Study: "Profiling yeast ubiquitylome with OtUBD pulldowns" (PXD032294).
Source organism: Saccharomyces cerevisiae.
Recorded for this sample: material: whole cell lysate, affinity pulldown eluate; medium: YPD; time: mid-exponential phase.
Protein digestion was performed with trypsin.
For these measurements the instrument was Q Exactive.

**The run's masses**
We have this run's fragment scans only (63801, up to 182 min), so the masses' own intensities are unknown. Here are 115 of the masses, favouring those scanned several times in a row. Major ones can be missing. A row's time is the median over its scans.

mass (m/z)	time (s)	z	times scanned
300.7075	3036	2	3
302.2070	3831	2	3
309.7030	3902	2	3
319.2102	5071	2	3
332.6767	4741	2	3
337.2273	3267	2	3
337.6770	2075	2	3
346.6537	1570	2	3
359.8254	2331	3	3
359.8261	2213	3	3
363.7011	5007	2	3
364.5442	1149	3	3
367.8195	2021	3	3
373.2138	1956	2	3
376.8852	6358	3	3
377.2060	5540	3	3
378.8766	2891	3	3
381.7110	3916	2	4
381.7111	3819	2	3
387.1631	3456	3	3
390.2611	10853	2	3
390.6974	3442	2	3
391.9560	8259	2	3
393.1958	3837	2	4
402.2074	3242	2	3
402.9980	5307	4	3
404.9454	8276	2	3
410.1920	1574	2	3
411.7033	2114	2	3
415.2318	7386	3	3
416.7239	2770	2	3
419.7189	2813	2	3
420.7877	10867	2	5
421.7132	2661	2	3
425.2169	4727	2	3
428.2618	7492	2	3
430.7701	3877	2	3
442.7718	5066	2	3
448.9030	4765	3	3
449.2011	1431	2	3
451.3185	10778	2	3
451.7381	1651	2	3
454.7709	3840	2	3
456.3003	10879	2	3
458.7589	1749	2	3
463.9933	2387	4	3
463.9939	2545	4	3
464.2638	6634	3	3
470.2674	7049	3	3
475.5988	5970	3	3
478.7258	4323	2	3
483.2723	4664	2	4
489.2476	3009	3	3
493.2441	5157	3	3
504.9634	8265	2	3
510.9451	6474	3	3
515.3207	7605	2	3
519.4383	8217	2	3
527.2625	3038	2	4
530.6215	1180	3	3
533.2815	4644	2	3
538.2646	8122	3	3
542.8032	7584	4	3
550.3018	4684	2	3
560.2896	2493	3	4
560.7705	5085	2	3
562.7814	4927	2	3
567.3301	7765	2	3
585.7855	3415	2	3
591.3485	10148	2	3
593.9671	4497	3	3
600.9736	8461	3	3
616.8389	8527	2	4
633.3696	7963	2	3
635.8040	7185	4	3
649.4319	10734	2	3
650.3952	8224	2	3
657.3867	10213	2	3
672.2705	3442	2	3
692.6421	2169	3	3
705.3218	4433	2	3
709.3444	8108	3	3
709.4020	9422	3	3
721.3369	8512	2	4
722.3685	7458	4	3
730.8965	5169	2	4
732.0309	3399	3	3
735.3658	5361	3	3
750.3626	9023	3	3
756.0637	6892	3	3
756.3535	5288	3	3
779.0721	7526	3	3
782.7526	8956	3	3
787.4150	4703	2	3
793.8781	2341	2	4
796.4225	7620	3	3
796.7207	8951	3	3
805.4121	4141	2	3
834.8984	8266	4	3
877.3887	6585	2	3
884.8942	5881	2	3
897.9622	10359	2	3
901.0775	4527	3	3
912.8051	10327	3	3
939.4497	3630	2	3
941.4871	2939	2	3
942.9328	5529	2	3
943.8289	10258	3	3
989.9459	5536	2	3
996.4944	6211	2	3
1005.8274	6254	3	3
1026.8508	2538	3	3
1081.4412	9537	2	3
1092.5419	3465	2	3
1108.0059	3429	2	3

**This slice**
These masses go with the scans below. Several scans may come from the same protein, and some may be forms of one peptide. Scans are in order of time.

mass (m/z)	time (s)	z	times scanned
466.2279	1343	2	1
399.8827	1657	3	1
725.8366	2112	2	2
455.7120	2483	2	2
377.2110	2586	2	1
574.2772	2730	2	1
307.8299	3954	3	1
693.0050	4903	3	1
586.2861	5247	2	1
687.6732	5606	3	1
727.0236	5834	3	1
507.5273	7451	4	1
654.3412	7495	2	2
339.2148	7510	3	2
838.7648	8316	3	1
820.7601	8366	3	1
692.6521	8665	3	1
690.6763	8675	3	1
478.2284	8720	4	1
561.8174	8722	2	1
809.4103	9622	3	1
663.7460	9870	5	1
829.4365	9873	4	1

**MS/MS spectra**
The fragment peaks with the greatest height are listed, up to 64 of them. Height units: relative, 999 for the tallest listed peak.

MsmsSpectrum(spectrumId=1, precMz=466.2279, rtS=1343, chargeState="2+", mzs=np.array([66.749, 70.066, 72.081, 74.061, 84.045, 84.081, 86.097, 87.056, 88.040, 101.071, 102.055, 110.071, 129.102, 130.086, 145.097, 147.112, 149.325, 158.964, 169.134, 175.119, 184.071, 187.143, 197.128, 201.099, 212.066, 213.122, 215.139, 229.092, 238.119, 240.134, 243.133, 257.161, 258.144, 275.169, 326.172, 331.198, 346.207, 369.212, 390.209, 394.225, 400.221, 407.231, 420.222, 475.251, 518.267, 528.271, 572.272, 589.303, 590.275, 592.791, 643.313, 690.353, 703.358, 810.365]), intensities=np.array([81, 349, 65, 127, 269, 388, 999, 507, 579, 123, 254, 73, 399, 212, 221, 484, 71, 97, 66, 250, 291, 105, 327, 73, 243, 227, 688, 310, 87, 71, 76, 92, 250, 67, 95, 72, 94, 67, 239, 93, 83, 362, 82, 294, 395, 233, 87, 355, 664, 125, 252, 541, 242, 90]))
Shortlist:
* NNLDEAQK (very strong)
Ions assigned: 147.112 [y1 +K] | 275.169 [y2 +Q] | 346.207 [y3 +A] | 475.251 [y4 +E] | 590.275 [y5 +D] | 703.358 [y6 +L] | 229.092 [b2 +NN] | 129.102 [y1-H2O] | 130.086 [y1-NH3] | 257.161 [y2-H2O] | 258.144 [y2-NH3] | 212.066 [b2-NH3] | 87.056 [a1] | 201.099 [a2] | 84.045 [immonium E-H2O] | 84.081 [immonium K-NH3] | 86.097 [immonium L/I] | 88.040 [immonium D] | 101.071 [immonium Q] | 102.055 [immonium E]

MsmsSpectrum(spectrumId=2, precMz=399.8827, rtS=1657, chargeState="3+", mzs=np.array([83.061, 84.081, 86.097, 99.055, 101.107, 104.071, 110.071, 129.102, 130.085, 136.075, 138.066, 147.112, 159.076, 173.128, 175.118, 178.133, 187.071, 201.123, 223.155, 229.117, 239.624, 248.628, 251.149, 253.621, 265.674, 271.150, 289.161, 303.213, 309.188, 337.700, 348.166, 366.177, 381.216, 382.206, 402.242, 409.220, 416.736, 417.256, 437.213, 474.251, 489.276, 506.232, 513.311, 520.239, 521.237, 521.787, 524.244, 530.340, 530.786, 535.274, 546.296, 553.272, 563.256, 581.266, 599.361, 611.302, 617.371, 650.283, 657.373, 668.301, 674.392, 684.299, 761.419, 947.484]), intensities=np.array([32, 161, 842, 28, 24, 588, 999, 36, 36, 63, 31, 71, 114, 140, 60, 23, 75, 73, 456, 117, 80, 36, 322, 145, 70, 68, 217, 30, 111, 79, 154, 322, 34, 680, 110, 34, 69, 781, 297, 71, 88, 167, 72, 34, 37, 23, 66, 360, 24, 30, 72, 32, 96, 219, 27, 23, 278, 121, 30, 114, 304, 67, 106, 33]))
Shortlist:
* HIDASGSINRK (very strong)
Ions assigned: 147.112 [y1 +K] | 303.213 [y2 +R] | 417.256 [y3 +N] | 530.340 [y4 +I] | 265.674 [y4++] | 617.371 [y5 +S] | 309.188 [y5++] | 674.392 [y6 +G] | 337.700 [y6++] | 761.419 [y7 +S] | 381.216 [y7++] | 416.736 [y8++ +A] | 947.484 [y9 +D] | 474.251 [y9++] | 530.786 [y10++ +I] | 251.149 [b2 +HI] | 366.177 [b3 +D] | 437.213 [b4 +A] | 524.244 [b5 +S] | 581.266 [b6 +G] | 668.301 [b7 +S] | 129.102 [y1-H2O] | 130.085 [y1-NH3] | 513.311 [y4-NH3] | 599.361 [y5-H2O] | 521.787 [y10-H2O++] | 348.166 [b3-H2O] | 506.232 [b5-H2O] | 253.621 [b5-H2O++] | 563.256 [b6-H2O] | 650.283 [b7-H2O] | 223.155 [a2] | 409.220 [a4] | 553.272 [a6] | 159.076 [int(AS)] | 173.128 [int(SI-CO)] | 187.071 [int(DA)] | 201.123 [int(SI)] | 229.117 [int(ID)] | 271.150 [int(NR)] | 84.081 [immonium K-NH3] | 86.097 [immonium L/I] | 101.107 [immonium K] | 110.071 [immonium H]

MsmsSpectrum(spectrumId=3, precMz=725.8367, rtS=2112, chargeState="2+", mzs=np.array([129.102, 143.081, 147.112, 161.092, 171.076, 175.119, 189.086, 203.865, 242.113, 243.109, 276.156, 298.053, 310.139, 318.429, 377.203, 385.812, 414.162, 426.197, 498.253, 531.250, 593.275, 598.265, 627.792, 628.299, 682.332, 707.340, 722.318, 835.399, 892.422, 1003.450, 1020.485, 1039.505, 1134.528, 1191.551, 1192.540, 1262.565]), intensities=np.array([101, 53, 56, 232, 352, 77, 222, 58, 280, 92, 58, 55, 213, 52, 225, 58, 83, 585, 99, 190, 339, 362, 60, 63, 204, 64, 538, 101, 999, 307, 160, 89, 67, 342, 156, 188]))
Shortlist:
* TSAGNQGIESETEK (very strong)
Ions assigned: 147.112 [y1 +K] | 276.156 [y2 +E] | 377.203 [y3 +T] | 593.275 [y5 +SE] | 722.318 [y6 +E] | 835.399 [y7 +I] | 892.422 [y8 +G] | 1020.485 [y9 +Q] | 1134.528 [y10 +N] | 1191.551 [y11 +G] | 1262.565 [y12 +A] | 189.086 [b2 +TS] | 129.102 [y1-H2O] | 1003.450 [y9-NH3] | 171.076 [b2-H2O] | 242.113 [b3-H2O] | 414.162 [b5-NH3] | 598.265 [b7-H2O] | 161.092 [a2] | 243.109 [int(NQ)]

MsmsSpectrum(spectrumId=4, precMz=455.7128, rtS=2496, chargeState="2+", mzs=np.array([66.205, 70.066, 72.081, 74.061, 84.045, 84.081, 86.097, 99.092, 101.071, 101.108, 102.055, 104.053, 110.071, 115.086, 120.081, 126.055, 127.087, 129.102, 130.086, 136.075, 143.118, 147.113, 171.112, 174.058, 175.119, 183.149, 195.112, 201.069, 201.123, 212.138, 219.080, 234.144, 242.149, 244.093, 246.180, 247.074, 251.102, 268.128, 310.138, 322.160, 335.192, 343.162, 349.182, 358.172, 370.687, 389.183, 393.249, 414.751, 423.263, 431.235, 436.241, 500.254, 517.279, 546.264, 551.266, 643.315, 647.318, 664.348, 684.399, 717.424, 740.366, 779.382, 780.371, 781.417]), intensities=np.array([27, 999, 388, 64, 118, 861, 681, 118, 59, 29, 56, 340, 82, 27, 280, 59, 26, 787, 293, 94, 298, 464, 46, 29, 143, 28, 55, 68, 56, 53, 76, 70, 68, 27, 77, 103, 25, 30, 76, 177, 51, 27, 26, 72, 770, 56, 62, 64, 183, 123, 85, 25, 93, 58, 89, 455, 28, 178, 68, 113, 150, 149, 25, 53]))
Shortlist:
* MDLDTTSK (very strong)
Ions assigned: 147.113 [y1 +K] | 234.144 [y2 +S] | 335.192 [y3 +T] | 436.241 [y4 +T] | 551.266 [y5 +D] | 664.348 [y6 +L] | 779.382 [y7 +D] | 247.074 [b2 +MD] | 129.102 [y1-H2O] | 130.086 [y1-NH3] | 647.318 [y6-NH3] | 219.080 [a2] | 74.061 [immonium T] | 84.081 [immonium K-NH3] | 86.097 [immonium L/I] | 101.108 [immonium K] | 104.053 [immonium M]

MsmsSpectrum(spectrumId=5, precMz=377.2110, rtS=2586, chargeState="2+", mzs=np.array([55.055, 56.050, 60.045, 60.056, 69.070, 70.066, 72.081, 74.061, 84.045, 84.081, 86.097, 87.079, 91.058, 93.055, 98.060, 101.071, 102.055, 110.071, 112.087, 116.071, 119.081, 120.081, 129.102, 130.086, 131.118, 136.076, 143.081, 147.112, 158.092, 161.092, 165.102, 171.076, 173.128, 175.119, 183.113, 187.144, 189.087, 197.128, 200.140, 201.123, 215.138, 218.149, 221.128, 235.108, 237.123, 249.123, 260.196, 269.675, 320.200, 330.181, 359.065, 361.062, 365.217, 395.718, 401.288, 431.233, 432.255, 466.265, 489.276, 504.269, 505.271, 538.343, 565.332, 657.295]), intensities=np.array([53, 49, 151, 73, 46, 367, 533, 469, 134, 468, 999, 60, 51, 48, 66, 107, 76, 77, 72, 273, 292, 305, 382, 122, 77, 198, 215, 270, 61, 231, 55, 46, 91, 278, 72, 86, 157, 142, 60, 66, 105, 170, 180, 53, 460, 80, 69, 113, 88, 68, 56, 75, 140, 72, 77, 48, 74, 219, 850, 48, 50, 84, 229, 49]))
Shortlist:
* STVTFAK (very strong)
Ions assigned: 147.112 [y1 +K] | 218.149 [y2 +A] | 365.217 [y3 +F] | 466.265 [y4 +T] | 565.332 [y5 +V] | 189.087 [b2 +ST] | 129.102 [y1-H2O] | 130.086 [y1-NH3] | 200.140 [y2-H2O] | 201.123 [y2-NH3] | 171.076 [b2-H2O] | 60.045 [a1] | 161.092 [a2] | 72.081 [immonium V] | 74.061 [immonium T] | 84.081 [immonium K-NH3] | 120.081 [immonium F]

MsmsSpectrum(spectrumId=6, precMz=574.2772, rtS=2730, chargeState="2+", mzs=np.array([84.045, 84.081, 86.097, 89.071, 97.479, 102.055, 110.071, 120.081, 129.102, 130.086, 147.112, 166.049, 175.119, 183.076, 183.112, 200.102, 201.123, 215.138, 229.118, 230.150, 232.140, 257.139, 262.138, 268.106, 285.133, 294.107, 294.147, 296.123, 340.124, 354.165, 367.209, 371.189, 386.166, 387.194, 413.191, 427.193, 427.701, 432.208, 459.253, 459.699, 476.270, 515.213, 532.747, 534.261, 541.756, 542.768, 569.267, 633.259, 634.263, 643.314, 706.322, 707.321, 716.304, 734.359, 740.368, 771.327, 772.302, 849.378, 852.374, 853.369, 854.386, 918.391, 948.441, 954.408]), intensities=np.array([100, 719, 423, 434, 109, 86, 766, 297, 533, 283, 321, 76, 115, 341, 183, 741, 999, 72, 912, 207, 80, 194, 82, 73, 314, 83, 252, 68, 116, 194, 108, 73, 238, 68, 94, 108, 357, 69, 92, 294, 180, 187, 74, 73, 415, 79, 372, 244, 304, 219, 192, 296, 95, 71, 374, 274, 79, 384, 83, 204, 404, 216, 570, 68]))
Shortlist:
* AQVDEETLDK (very strong)
Ions assigned: 147.112 [y1 +K] | 262.138 [y2 +D] | 476.270 [y4 +TL] | 734.359 [y6 +EE] | 849.378 [y7 +D] | 948.441 [y8 +V] | 200.102 [b2 +AQ] | 129.102 [y1-H2O] | 130.086 [y1-NH3] | 183.076 [b2-NH3] | 84.045 [immonium E-H2O] | 84.081 [immonium K-NH3] | 86.097 [immonium L/I] | 102.055 [immonium E]

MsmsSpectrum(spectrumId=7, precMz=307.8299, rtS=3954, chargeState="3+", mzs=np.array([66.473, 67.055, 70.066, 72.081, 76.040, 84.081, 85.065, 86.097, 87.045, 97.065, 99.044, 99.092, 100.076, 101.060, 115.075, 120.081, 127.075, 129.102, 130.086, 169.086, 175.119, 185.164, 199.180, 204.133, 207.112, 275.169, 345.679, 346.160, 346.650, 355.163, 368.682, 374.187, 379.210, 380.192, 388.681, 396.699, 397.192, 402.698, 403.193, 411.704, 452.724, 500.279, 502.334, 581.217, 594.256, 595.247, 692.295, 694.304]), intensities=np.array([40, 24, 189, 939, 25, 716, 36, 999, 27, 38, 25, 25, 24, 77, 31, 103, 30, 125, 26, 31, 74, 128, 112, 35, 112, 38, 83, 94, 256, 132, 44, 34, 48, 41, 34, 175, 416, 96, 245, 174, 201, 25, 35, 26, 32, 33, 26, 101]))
Shortlist: no confident match

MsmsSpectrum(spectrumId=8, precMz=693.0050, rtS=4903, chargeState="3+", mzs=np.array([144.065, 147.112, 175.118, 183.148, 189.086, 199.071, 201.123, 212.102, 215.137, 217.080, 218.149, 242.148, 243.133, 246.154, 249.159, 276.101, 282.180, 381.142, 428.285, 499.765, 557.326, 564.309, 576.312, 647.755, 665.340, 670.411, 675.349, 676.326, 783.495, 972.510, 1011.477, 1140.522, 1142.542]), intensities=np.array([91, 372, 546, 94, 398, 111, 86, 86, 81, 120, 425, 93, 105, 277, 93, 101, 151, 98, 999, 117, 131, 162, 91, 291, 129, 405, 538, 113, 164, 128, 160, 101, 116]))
Shortlist:
* DTM(ox)QIHHGNDEILEPLAK (strong)
Ions assigned: 147.112 [y1 +K] | 218.149 [y2 +A] | 428.285 [y4 +PL] | 557.326 [y5 +E] | 670.411 [y6 +L] | 783.495 [y7 +I] | 217.080 [b2 +DT] | 647.755 [b11++] | 201.123 [y2-NH3] | 199.071 [b2-H2O] | 189.086 [a2] | 215.137 [int(EI-CO)] | 242.148 [int(QI)] | 243.133 [int(EI)] | 276.101 [int(M(ox)Q)] | 282.180 [int(PLA)]

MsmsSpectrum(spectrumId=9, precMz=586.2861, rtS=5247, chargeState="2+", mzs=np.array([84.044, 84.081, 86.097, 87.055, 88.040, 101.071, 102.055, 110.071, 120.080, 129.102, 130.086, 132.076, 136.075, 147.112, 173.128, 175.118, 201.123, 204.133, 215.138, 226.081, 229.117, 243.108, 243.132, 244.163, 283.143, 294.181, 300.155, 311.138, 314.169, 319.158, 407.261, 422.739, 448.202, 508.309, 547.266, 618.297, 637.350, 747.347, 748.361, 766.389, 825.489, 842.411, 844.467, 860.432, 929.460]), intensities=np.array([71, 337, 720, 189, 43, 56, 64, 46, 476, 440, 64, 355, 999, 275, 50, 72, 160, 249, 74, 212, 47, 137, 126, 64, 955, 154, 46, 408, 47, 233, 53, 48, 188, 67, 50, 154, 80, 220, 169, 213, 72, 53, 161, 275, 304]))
Shortlist:
* NQYEETLFK (very strong)
Ions assigned: 147.112 [y1 +K] | 294.181 [y2 +F] | 407.261 [y3 +L] | 508.309 [y4 +T] | 637.350 [y5 +E] | 766.389 [y6 +E] | 929.460 [y7 +Y] | 243.108 [b2 +NQ] | 129.102 [y1-H2O] | 130.086 [y1-NH3] | 226.081 [b2-NH3] | 87.055 [a1] | 215.138 [int(TL)] | 84.044 [immonium E-H2O] | 84.081 [immonium K-NH3] | 86.097 [immonium L/I] | 101.071 [immonium Q] | 102.055 [immonium E] | 120.080 [immonium F] | 136.075 [immonium Y]

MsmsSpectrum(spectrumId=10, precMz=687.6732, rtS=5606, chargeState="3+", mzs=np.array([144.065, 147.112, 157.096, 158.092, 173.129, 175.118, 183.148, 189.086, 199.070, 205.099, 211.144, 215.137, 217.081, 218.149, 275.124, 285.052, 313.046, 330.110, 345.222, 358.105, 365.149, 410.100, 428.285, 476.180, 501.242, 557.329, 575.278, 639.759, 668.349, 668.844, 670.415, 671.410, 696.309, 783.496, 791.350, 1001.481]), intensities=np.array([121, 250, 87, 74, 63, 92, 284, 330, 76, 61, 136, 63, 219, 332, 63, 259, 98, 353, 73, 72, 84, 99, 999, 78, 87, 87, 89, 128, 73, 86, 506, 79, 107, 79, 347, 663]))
Against scan 8, the neutral mass is about 16.00 Da lighter. Shared peaks include that scan's b2, y1, y2, y4, y5, y6 and y7. Shifted by that mass, divided by the ion's charge: that scan's b11++ to 639.759.
Shortlist:
* DTMQIHHGNDEILEPLAK (very strong)
Ions assigned: 147.112 [y1 +K] | 218.149 [y2 +A] | 428.285 [y4 +PL] | 557.329 [y5 +E] | 670.415 [y6 +L] | 783.496 [y7 +I] | 668.349 [y12++] | 217.081 [b2 +DT] | 476.180 [b4 +MQ] | 639.759 [b11++] | 696.309 [b12++ +I] | 199.070 [b2-H2O] | 330.110 [b3-H2O] | 189.086 [a2] | 183.148 [int(PL-CO)] | 211.144 [int(PL)] | 275.124 [int(HH)]

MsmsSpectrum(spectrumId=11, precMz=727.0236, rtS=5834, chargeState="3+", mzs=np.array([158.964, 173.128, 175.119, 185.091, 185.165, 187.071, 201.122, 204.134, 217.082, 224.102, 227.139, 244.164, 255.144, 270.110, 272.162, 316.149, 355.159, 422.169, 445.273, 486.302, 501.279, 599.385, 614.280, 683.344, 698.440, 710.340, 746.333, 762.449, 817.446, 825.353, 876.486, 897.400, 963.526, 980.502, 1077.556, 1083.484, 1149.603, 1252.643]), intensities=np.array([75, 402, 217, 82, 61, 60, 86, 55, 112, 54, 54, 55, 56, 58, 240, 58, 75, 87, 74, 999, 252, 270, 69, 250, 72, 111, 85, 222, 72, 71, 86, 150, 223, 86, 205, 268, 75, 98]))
Shortlist:
* EGTTSGVNPSTANSNYLPLTR (strong)
Ions assigned: 175.119 [y1 +R] | 486.302 [y4 +PLT] | 599.385 [y5 +L] | 762.449 [y6 +Y] | 876.486 [y7 +N] | 963.526 [y8 +S] | 1077.556 [y9 +N] | 187.071 [b2 +EG] | 746.333 [b8] | 270.110 [b3-H2O] | 614.280 [b7-H2O] | 185.091 [int(PS)]

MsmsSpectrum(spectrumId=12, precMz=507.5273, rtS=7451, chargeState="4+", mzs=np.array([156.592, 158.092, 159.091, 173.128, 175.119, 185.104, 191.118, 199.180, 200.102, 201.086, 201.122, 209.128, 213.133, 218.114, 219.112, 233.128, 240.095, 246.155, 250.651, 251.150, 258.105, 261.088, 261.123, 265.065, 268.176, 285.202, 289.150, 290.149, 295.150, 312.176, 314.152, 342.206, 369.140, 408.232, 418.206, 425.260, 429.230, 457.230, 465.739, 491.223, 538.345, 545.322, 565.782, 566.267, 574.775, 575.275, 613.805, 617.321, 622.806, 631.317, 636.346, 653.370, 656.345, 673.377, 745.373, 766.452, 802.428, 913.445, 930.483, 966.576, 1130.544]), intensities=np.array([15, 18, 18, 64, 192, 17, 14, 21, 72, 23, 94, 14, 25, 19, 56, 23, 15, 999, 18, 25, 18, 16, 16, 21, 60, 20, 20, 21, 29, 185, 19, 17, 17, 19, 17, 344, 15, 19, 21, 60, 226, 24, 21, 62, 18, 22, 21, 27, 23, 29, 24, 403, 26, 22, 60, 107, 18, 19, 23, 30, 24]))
Shortlist:
* KRPYQQEMSLLDILHR (very strong)
Ions assigned: 175.119 [y1 +R] | 312.176 [y2 +H] | 156.592 [y2++] | 425.260 [y3 +L] | 213.133 [y3++] | 538.345 [y4 +I] | 653.370 [y5 +D] | 766.452 [y6 +L] | 966.576 [y8 +SL] | 285.202 [b2 +KR] | 545.322 [b4 +PY] | 673.377 [b5 +Q] | 930.483 [b7 +QE] | 465.739 [b7++] | 574.775 [b9++ +MS] | 631.317 [b10++ +L] | 745.373 [b12++ +LD] | 158.092 [y1-NH3] | 295.150 [y2-NH3] | 408.232 [y3-NH3] | 636.346 [y5-NH3] | 268.176 [b2-NH3] | 656.345 [b5-NH3] | 913.445 [b7-NH3] | 457.230 [b7-NH3++] | 1130.544 [b9-H2O] | 566.267 [b9-NH3++] | 622.806 [b10-NH3++] | 173.128 [int(SL-CO)] | 201.122 [int(SL)] | 233.128 [int(PY-CO)] | 240.095 [int(QE-H2O)] | 251.150 [int(LH)] | 258.105 [int(QE)] | 261.088 [int(EM)] | 261.123 [int(PY)] | 429.230 [int(SLLD)] | 575.275 [b9++ M+1]

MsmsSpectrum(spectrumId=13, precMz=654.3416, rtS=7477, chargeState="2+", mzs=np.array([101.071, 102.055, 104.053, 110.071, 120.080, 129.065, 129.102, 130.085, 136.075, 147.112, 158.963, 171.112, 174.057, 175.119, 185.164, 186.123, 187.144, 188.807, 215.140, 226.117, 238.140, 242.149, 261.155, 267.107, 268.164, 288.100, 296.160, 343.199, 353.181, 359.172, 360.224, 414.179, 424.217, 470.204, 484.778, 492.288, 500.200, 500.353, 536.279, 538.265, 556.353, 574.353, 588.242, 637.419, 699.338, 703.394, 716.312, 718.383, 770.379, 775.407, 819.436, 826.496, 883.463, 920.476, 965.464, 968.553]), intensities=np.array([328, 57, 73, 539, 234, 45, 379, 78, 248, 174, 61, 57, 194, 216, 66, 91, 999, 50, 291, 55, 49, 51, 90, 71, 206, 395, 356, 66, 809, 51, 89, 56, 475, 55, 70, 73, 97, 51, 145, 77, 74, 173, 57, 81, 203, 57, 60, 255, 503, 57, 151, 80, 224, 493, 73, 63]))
Shortlist:
* TIQC(mmts)LETIVNK (very strong)
Ions assigned: 147.112 [y1 +K] | 261.155 [y2 +N] | 360.224 [y3 +V] | 574.353 [y5 +TI] | 703.394 [y6 +E] | 965.464 [y8 +C(mmts)L] | 215.140 [b2 +TI] | 343.199 [b3 +Q] | 129.102 [y1-H2O] | 130.085 [y1-NH3] | 556.353 [y5-H2O] | 538.265 [y9-H2O++] | 588.242 [b5-NH3] | 716.312 [b6-H2O] | 187.144 [a2] | 101.071 [immonium Q] | 102.055 [immonium E]

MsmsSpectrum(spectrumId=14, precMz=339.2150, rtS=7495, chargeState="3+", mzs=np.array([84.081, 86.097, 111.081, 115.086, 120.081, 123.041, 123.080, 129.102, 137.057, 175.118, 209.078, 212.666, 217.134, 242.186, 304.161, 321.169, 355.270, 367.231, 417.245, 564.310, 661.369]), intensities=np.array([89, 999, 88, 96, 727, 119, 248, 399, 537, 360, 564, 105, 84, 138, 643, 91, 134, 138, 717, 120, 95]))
Shortlist:
* LKIPFLER (very strong)
Ions assigned: 175.118 [y1 +R] | 304.161 [y2 +E] | 417.245 [y3 +L] | 564.310 [y4 +F] | 661.369 [y5 +P] | 242.186 [b2 +LK] | 355.270 [b3 +I] | 84.081 [immonium K-NH3] | 86.097 [immonium L/I] | 120.081 [immonium F]

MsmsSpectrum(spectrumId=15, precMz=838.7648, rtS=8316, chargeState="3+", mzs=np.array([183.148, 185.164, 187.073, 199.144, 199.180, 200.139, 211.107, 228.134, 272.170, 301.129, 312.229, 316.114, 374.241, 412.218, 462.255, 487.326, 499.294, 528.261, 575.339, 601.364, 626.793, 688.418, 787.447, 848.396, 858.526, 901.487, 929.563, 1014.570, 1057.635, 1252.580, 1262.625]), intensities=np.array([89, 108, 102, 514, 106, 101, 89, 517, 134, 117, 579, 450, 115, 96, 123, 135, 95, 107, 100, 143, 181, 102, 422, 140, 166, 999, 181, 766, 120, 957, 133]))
Shortlist:
* INTTKPASTDEDNLLNWNLNLK (strong)
Ions assigned: 374.241 [y3 +NLK] | 487.326 [y4 +L] | 601.364 [y5 +N] | 787.447 [y6 +W] | 901.487 [y7 +N] | 1014.570 [y8 +L] | 228.134 [b2 +IN] | 211.107 [b2-NH3] | 412.218 [b4-H2O] | 200.139 [a2] | 301.129 [int(NW)]

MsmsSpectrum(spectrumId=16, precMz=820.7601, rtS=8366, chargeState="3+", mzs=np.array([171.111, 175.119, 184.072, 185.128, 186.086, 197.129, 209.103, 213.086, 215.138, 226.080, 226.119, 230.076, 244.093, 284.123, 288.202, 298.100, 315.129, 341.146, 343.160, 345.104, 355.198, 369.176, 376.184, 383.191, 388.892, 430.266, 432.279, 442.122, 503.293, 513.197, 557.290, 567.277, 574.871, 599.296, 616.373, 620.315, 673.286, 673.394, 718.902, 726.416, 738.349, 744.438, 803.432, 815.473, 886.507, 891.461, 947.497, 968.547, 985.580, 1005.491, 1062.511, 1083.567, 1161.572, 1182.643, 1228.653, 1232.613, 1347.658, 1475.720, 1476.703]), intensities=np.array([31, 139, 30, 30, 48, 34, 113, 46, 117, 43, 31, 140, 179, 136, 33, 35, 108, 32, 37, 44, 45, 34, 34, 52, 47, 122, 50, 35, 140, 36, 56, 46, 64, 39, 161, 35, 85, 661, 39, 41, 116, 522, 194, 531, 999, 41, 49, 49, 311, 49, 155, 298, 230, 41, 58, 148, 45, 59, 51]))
Shortlist:
* KIADEFVSDGVANEVAAAGINTIR (very strong)
Ions assigned: 175.119 [y1 +R] | 288.202 [y2 +I] | 503.293 [y4 +NT] | 616.373 [y5 +I] | 673.394 [y6 +G] | 744.438 [y7 +A] | 815.473 [y8 +A] | 886.507 [y9 +A] | 985.580 [y10 +V] | 1228.653 [y12 +NE] | 557.290 [b5] | 803.432 [b7 +FV] | 1005.491 [b9 +SD] | 1062.511 [b10 +G] | 1161.572 [b11 +V] | 1232.613 [b12 +A] | 1475.720 [b14 +NE] | 738.349 [b14++] | 726.416 [y7-H2O] | 968.547 [y10-NH3] | 171.111 [int(VA)] | 185.128 [int(IA)] | 186.086 [int(AN)] | 197.129 [int(TI-H2O)] | 215.138 [int(TI)] | 226.080 [int(NE-H2O)] | 244.093 [int(NE)] | 315.129 [int(ANE)] | 343.160 [int(NEV)] | 376.184 [int(EFV)]

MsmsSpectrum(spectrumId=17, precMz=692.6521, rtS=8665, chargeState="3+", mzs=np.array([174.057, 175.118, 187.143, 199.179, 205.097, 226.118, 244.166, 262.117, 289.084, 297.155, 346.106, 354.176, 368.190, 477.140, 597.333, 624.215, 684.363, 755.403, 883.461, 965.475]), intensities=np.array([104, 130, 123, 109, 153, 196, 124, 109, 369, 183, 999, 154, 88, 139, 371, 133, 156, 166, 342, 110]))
Shortlist:
* (ac)-MDGMFAMPGAAAGAASPQQPK (very strong)
Ions assigned: 244.166 [y2 +PK] | 597.333 [y5 +PQQ] | 684.363 [y6 +S] | 755.403 [y7 +A] | 883.461 [y9 +GA] | 174.057 [b1 +(ac)-M] | 289.084 [b2 +D] | 346.106 [b3 +G] | 477.140 [b4 +M] | 624.215 [b5 +F] | 226.118 [int(PQ)] | 297.155 [int(PGAA)] | 354.176 [int(PQQ)] | 368.190 [int(PGAAA)]

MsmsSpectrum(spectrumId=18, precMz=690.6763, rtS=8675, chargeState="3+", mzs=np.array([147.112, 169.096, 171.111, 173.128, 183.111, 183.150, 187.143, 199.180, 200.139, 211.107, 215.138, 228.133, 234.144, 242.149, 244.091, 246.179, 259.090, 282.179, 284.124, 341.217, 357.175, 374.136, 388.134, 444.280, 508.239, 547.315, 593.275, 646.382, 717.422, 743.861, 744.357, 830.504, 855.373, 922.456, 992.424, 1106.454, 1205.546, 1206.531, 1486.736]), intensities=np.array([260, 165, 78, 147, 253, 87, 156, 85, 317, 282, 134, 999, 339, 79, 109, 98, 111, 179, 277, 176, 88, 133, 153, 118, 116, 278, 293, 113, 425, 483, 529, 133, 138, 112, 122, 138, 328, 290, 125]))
Shortlist:
* INLQDPAIVNHFDC(mmts)PLSK (very strong)
Ions assigned: 147.112 [y1 +K] | 234.144 [y2 +S] | 444.280 [y4 +PL] | 593.275 [y5 +C(mmts)] | 855.373 [y7 +FD] | 992.424 [y8 +H] | 1205.546 [y10 +VN] | 743.861 [y13++ +PAI] | 228.133 [b2 +IN] | 341.217 [b3 +L] | 211.107 [b2-NH3] | 200.139 [a2] | 169.096 [int(PA)] | 242.149 [int(LQ)] | 244.091 [int(QD)] | 282.179 [int(PAI)] | 284.124 [int(DPA)] | 357.175 [int(LQD)] | 744.357 [y13++ M+1]

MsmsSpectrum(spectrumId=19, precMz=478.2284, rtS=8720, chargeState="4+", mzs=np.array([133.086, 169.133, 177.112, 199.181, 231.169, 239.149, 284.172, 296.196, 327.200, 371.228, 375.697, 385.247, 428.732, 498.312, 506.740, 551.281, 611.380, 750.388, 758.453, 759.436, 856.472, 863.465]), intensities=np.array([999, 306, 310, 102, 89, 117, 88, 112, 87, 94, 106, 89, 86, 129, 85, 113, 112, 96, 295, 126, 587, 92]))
Shortlist:
* HRLDLDLC(mmts)EAFGPSYK (strong)
Ions assigned: 551.281 [y5] | 750.388 [b6] | 375.697 [b6++] | 863.465 [b7 +L] | 506.740 [b8++ +C(mmts)]

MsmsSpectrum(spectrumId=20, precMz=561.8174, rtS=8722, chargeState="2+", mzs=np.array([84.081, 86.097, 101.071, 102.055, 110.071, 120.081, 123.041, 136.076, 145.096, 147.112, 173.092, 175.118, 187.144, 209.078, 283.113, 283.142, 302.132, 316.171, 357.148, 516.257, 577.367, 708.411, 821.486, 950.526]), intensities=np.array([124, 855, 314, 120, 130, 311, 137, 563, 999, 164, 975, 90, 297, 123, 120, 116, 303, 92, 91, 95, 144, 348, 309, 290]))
Shortlist:
* TAEIMALFVK (very strong)
Ions assigned: 147.112 [y1 +K] | 577.367 [y5] | 708.411 [y6 +M] | 821.486 [y7 +I] | 950.526 [y8 +E] | 173.092 [b2 +TA] | 302.132 [b3 +E] | 145.096 [a2] | 84.081 [immonium K-NH3] | 86.097 [immonium L/I] | 102.055 [immonium E] | 120.081 [immonium F]

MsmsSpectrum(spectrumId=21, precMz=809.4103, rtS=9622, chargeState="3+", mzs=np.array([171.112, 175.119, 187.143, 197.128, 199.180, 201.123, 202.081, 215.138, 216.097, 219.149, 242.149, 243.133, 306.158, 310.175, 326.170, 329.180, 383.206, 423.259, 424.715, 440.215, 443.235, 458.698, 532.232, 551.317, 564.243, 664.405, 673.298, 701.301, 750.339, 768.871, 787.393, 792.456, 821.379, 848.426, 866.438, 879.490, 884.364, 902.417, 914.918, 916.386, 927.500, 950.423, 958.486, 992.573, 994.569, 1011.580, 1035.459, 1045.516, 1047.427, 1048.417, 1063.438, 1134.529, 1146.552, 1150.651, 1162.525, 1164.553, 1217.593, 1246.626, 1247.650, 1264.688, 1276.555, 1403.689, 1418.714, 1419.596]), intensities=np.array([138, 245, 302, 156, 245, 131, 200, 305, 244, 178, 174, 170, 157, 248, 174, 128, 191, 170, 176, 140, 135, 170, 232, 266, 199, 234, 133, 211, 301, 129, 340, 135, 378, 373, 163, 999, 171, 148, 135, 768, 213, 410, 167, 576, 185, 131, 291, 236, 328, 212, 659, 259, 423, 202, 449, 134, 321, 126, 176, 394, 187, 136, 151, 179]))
Shortlist:
* NDREWSQFVNSAISQLQLYK (very strong)
Ions assigned: 310.175 [y2 +YK] | 423.259 [y3 +L] | 551.317 [y4 +Q] | 664.405 [y5 +L] | 792.456 [y6 +Q] | 879.490 [y7 +S] | 992.573 [y8 +I] | 1150.651 [y10 +SA] | 1264.688 [y11 +N] | 701.301 [b5] | 916.386 [b7 +SQ] | 458.698 [b7++] | 532.232 [b8++ +F] | 1162.525 [b9 +V] | 1276.555 [b10 +N] | 1247.650 [y11-NH3] | 673.298 [b11-H2O++] | 202.081 [a2] | 1134.529 [a9] | 329.180 [int(ISQ)]

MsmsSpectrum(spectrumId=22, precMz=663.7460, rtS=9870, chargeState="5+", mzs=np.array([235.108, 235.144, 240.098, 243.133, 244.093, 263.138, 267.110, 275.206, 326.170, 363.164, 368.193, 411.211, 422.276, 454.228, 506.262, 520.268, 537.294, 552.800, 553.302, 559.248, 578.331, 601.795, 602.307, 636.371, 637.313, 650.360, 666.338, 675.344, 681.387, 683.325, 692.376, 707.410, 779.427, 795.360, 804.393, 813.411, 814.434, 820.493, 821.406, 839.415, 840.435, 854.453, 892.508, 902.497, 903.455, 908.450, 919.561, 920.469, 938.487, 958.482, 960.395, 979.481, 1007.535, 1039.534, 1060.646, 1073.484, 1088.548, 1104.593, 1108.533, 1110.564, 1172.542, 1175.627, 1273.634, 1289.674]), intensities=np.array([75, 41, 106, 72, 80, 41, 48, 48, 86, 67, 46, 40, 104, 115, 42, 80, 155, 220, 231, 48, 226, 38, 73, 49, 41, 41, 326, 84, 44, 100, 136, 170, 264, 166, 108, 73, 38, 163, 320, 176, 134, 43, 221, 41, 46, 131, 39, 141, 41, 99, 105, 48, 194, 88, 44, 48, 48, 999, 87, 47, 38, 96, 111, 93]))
Shortlist:
* EQKPINEVYAQVTHLFQNAPDLLEDFKK (strong)
Ions assigned: 275.206 [y2 +KK] | 422.276 [y3 +F] | 537.294 [y4 +D] | 666.338 [y5 +E] | 779.427 [y6 +L] | 892.508 [y7 +L] | 1007.535 [y8 +D] | 1104.593 [y9 +P] | 552.800 [y9++] | 1175.627 [y10 +A] | 1289.674 [y11 +N] | 958.482 [y16++] | 839.415 [b7] | 938.487 [b8 +V] | 520.268 [y4-NH3] | 240.098 [b2-H2O] | 368.193 [b3-H2O] | 578.331 [b5-H2O] | 692.376 [b6-H2O] | 821.406 [b7-H2O] | 411.211 [b7-H2O++] | 920.469 [b8-H2O] | 235.108 [int(YA)] | 235.144 [int(VY-CO)] | 243.133 [int(LE)] | 244.093 [int(NE)] | 263.138 [int(VY)] | 326.170 [int(PDL)] | 363.164 [int(YAQ)] | 454.228 [int(PINE)] | 683.325 [int(PDLLED)] | 553.302 [y9++ M+1]

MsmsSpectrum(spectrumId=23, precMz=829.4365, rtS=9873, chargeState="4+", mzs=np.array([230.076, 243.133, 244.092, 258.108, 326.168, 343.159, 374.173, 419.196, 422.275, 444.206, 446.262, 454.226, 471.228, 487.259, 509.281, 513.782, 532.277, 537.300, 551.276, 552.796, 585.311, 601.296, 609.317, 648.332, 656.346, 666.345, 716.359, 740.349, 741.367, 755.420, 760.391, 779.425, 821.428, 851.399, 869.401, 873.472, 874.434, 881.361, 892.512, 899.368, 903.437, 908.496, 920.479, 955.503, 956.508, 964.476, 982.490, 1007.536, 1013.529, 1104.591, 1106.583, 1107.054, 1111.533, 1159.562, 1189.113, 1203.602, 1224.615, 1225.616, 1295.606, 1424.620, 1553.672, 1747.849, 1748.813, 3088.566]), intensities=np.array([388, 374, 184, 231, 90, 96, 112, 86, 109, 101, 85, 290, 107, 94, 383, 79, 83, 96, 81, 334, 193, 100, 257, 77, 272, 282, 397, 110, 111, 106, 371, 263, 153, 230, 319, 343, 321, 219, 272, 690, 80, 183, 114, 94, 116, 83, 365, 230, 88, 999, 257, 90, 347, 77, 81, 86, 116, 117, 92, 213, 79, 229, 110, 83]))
Same neutral mass as scan 22, at another charge and at about the same time. Shared peaks include that scan's y3, y4, y5, y6, y7, y8, y9 and y9++.
Shortlist:
* EQKPINEVYAQVTHLFQNAPDLLEDFKK (strong)
Ions assigned: 422.275 [y3 +FKK] | 537.300 [y4 +D] | 666.345 [y5 +E] | 779.425 [y6 +L] | 892.512 [y7 +L] | 1007.536 [y8 +D] | 1104.591 [y9 +P] | 552.796 [y9++] | 1189.113 [y20++] | 258.108 [b2 +EQ] | 551.276 [b9++] | 1013.529 [b17++] | 648.332 [y5-H2O] | 920.479 [b8-H2O] | 1203.602 [b21-NH3++] | 326.168 [int(PDL)] | 343.159 [int(NEV)] | 454.226 [int(PINE)] | 716.359 [int(PINEVY)]

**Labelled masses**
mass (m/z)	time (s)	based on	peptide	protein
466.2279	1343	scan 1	NNLDEAQK	SIN3
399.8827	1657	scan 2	HIDASGSINRK	RPS19A (or a close relative)
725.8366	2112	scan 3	TSAGNQGIESETEK	SIN3
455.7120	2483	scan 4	MDLDTTSK	DFG5
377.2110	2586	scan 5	STVTFAK	SIN3
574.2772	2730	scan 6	AQVDEETLDK	WRS1
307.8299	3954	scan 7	unlabelled	-
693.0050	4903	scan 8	DTM(ox)QIHHGNDEILEPLAK	GPI13
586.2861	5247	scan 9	NQYEETLFK	SIN3
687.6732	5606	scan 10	DTMQIHHGNDEILEPLAK	GPI13
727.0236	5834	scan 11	EGTTSGVNPSTANSNYLPLTR	GPI13
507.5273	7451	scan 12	KRPYQQEMSLLDILHR	SIN3
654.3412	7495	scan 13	TIQC(mmts)LETIVNK	SIN3
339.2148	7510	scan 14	LKIPFLER	SIN3
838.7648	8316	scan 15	INTTKPASTDEDNLLNWNLNLK	PEP3
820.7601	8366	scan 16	KIADEFVSDGVANEVAAAGINTIR	SDA1
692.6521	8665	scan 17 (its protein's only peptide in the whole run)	(ac)-MDGMFAMPGAAAGAASPQQPK	TOM6 (rests on one peptide)
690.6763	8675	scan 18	INLQDPAIVNHFDC(mmts)PLSK	PEP3
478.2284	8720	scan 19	HRLDLDLC(mmts)EAFGPSYK	SIN3
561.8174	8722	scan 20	TAEIMALFVK	SIN3
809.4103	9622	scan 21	NDREWSQFVNSAISQLQLYK	GPI13
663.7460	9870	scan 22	EQKPINEVYAQVTHLFQNAPDLLEDFKK	SIN3
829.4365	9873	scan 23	EQKPINEVYAQVTHLFQNAPDLLEDFKK	SIN3

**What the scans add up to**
- Scans 1, 3, 5, 9, 12, 13, 14, 19, 20, 22 and 23: 10 peptides of Transcriptional regulatory protein SIN3 (SIN3, P22579). These scans cover residues 442-469, 741-756, 801-809, 827-837, 1056-1071, 1176-1182, 1262-1271, 1355-1362, 1450-1457 and 1474-1487 of its 1536 residues.
- Scans 8, 10, 11 and 21: 3 peptides of GPI ethanolamine phosphate transferase 3 (GPI13, Q07830). These scans cover residues 373-410 and 619-639 of its 1017 residues.
- Scans 15 and 18: 2 peptides of Vacuolar membrane protein PEP3 (PEP3, P27801). These scans cover residues 41-58 and 455-476 of its 918 residues.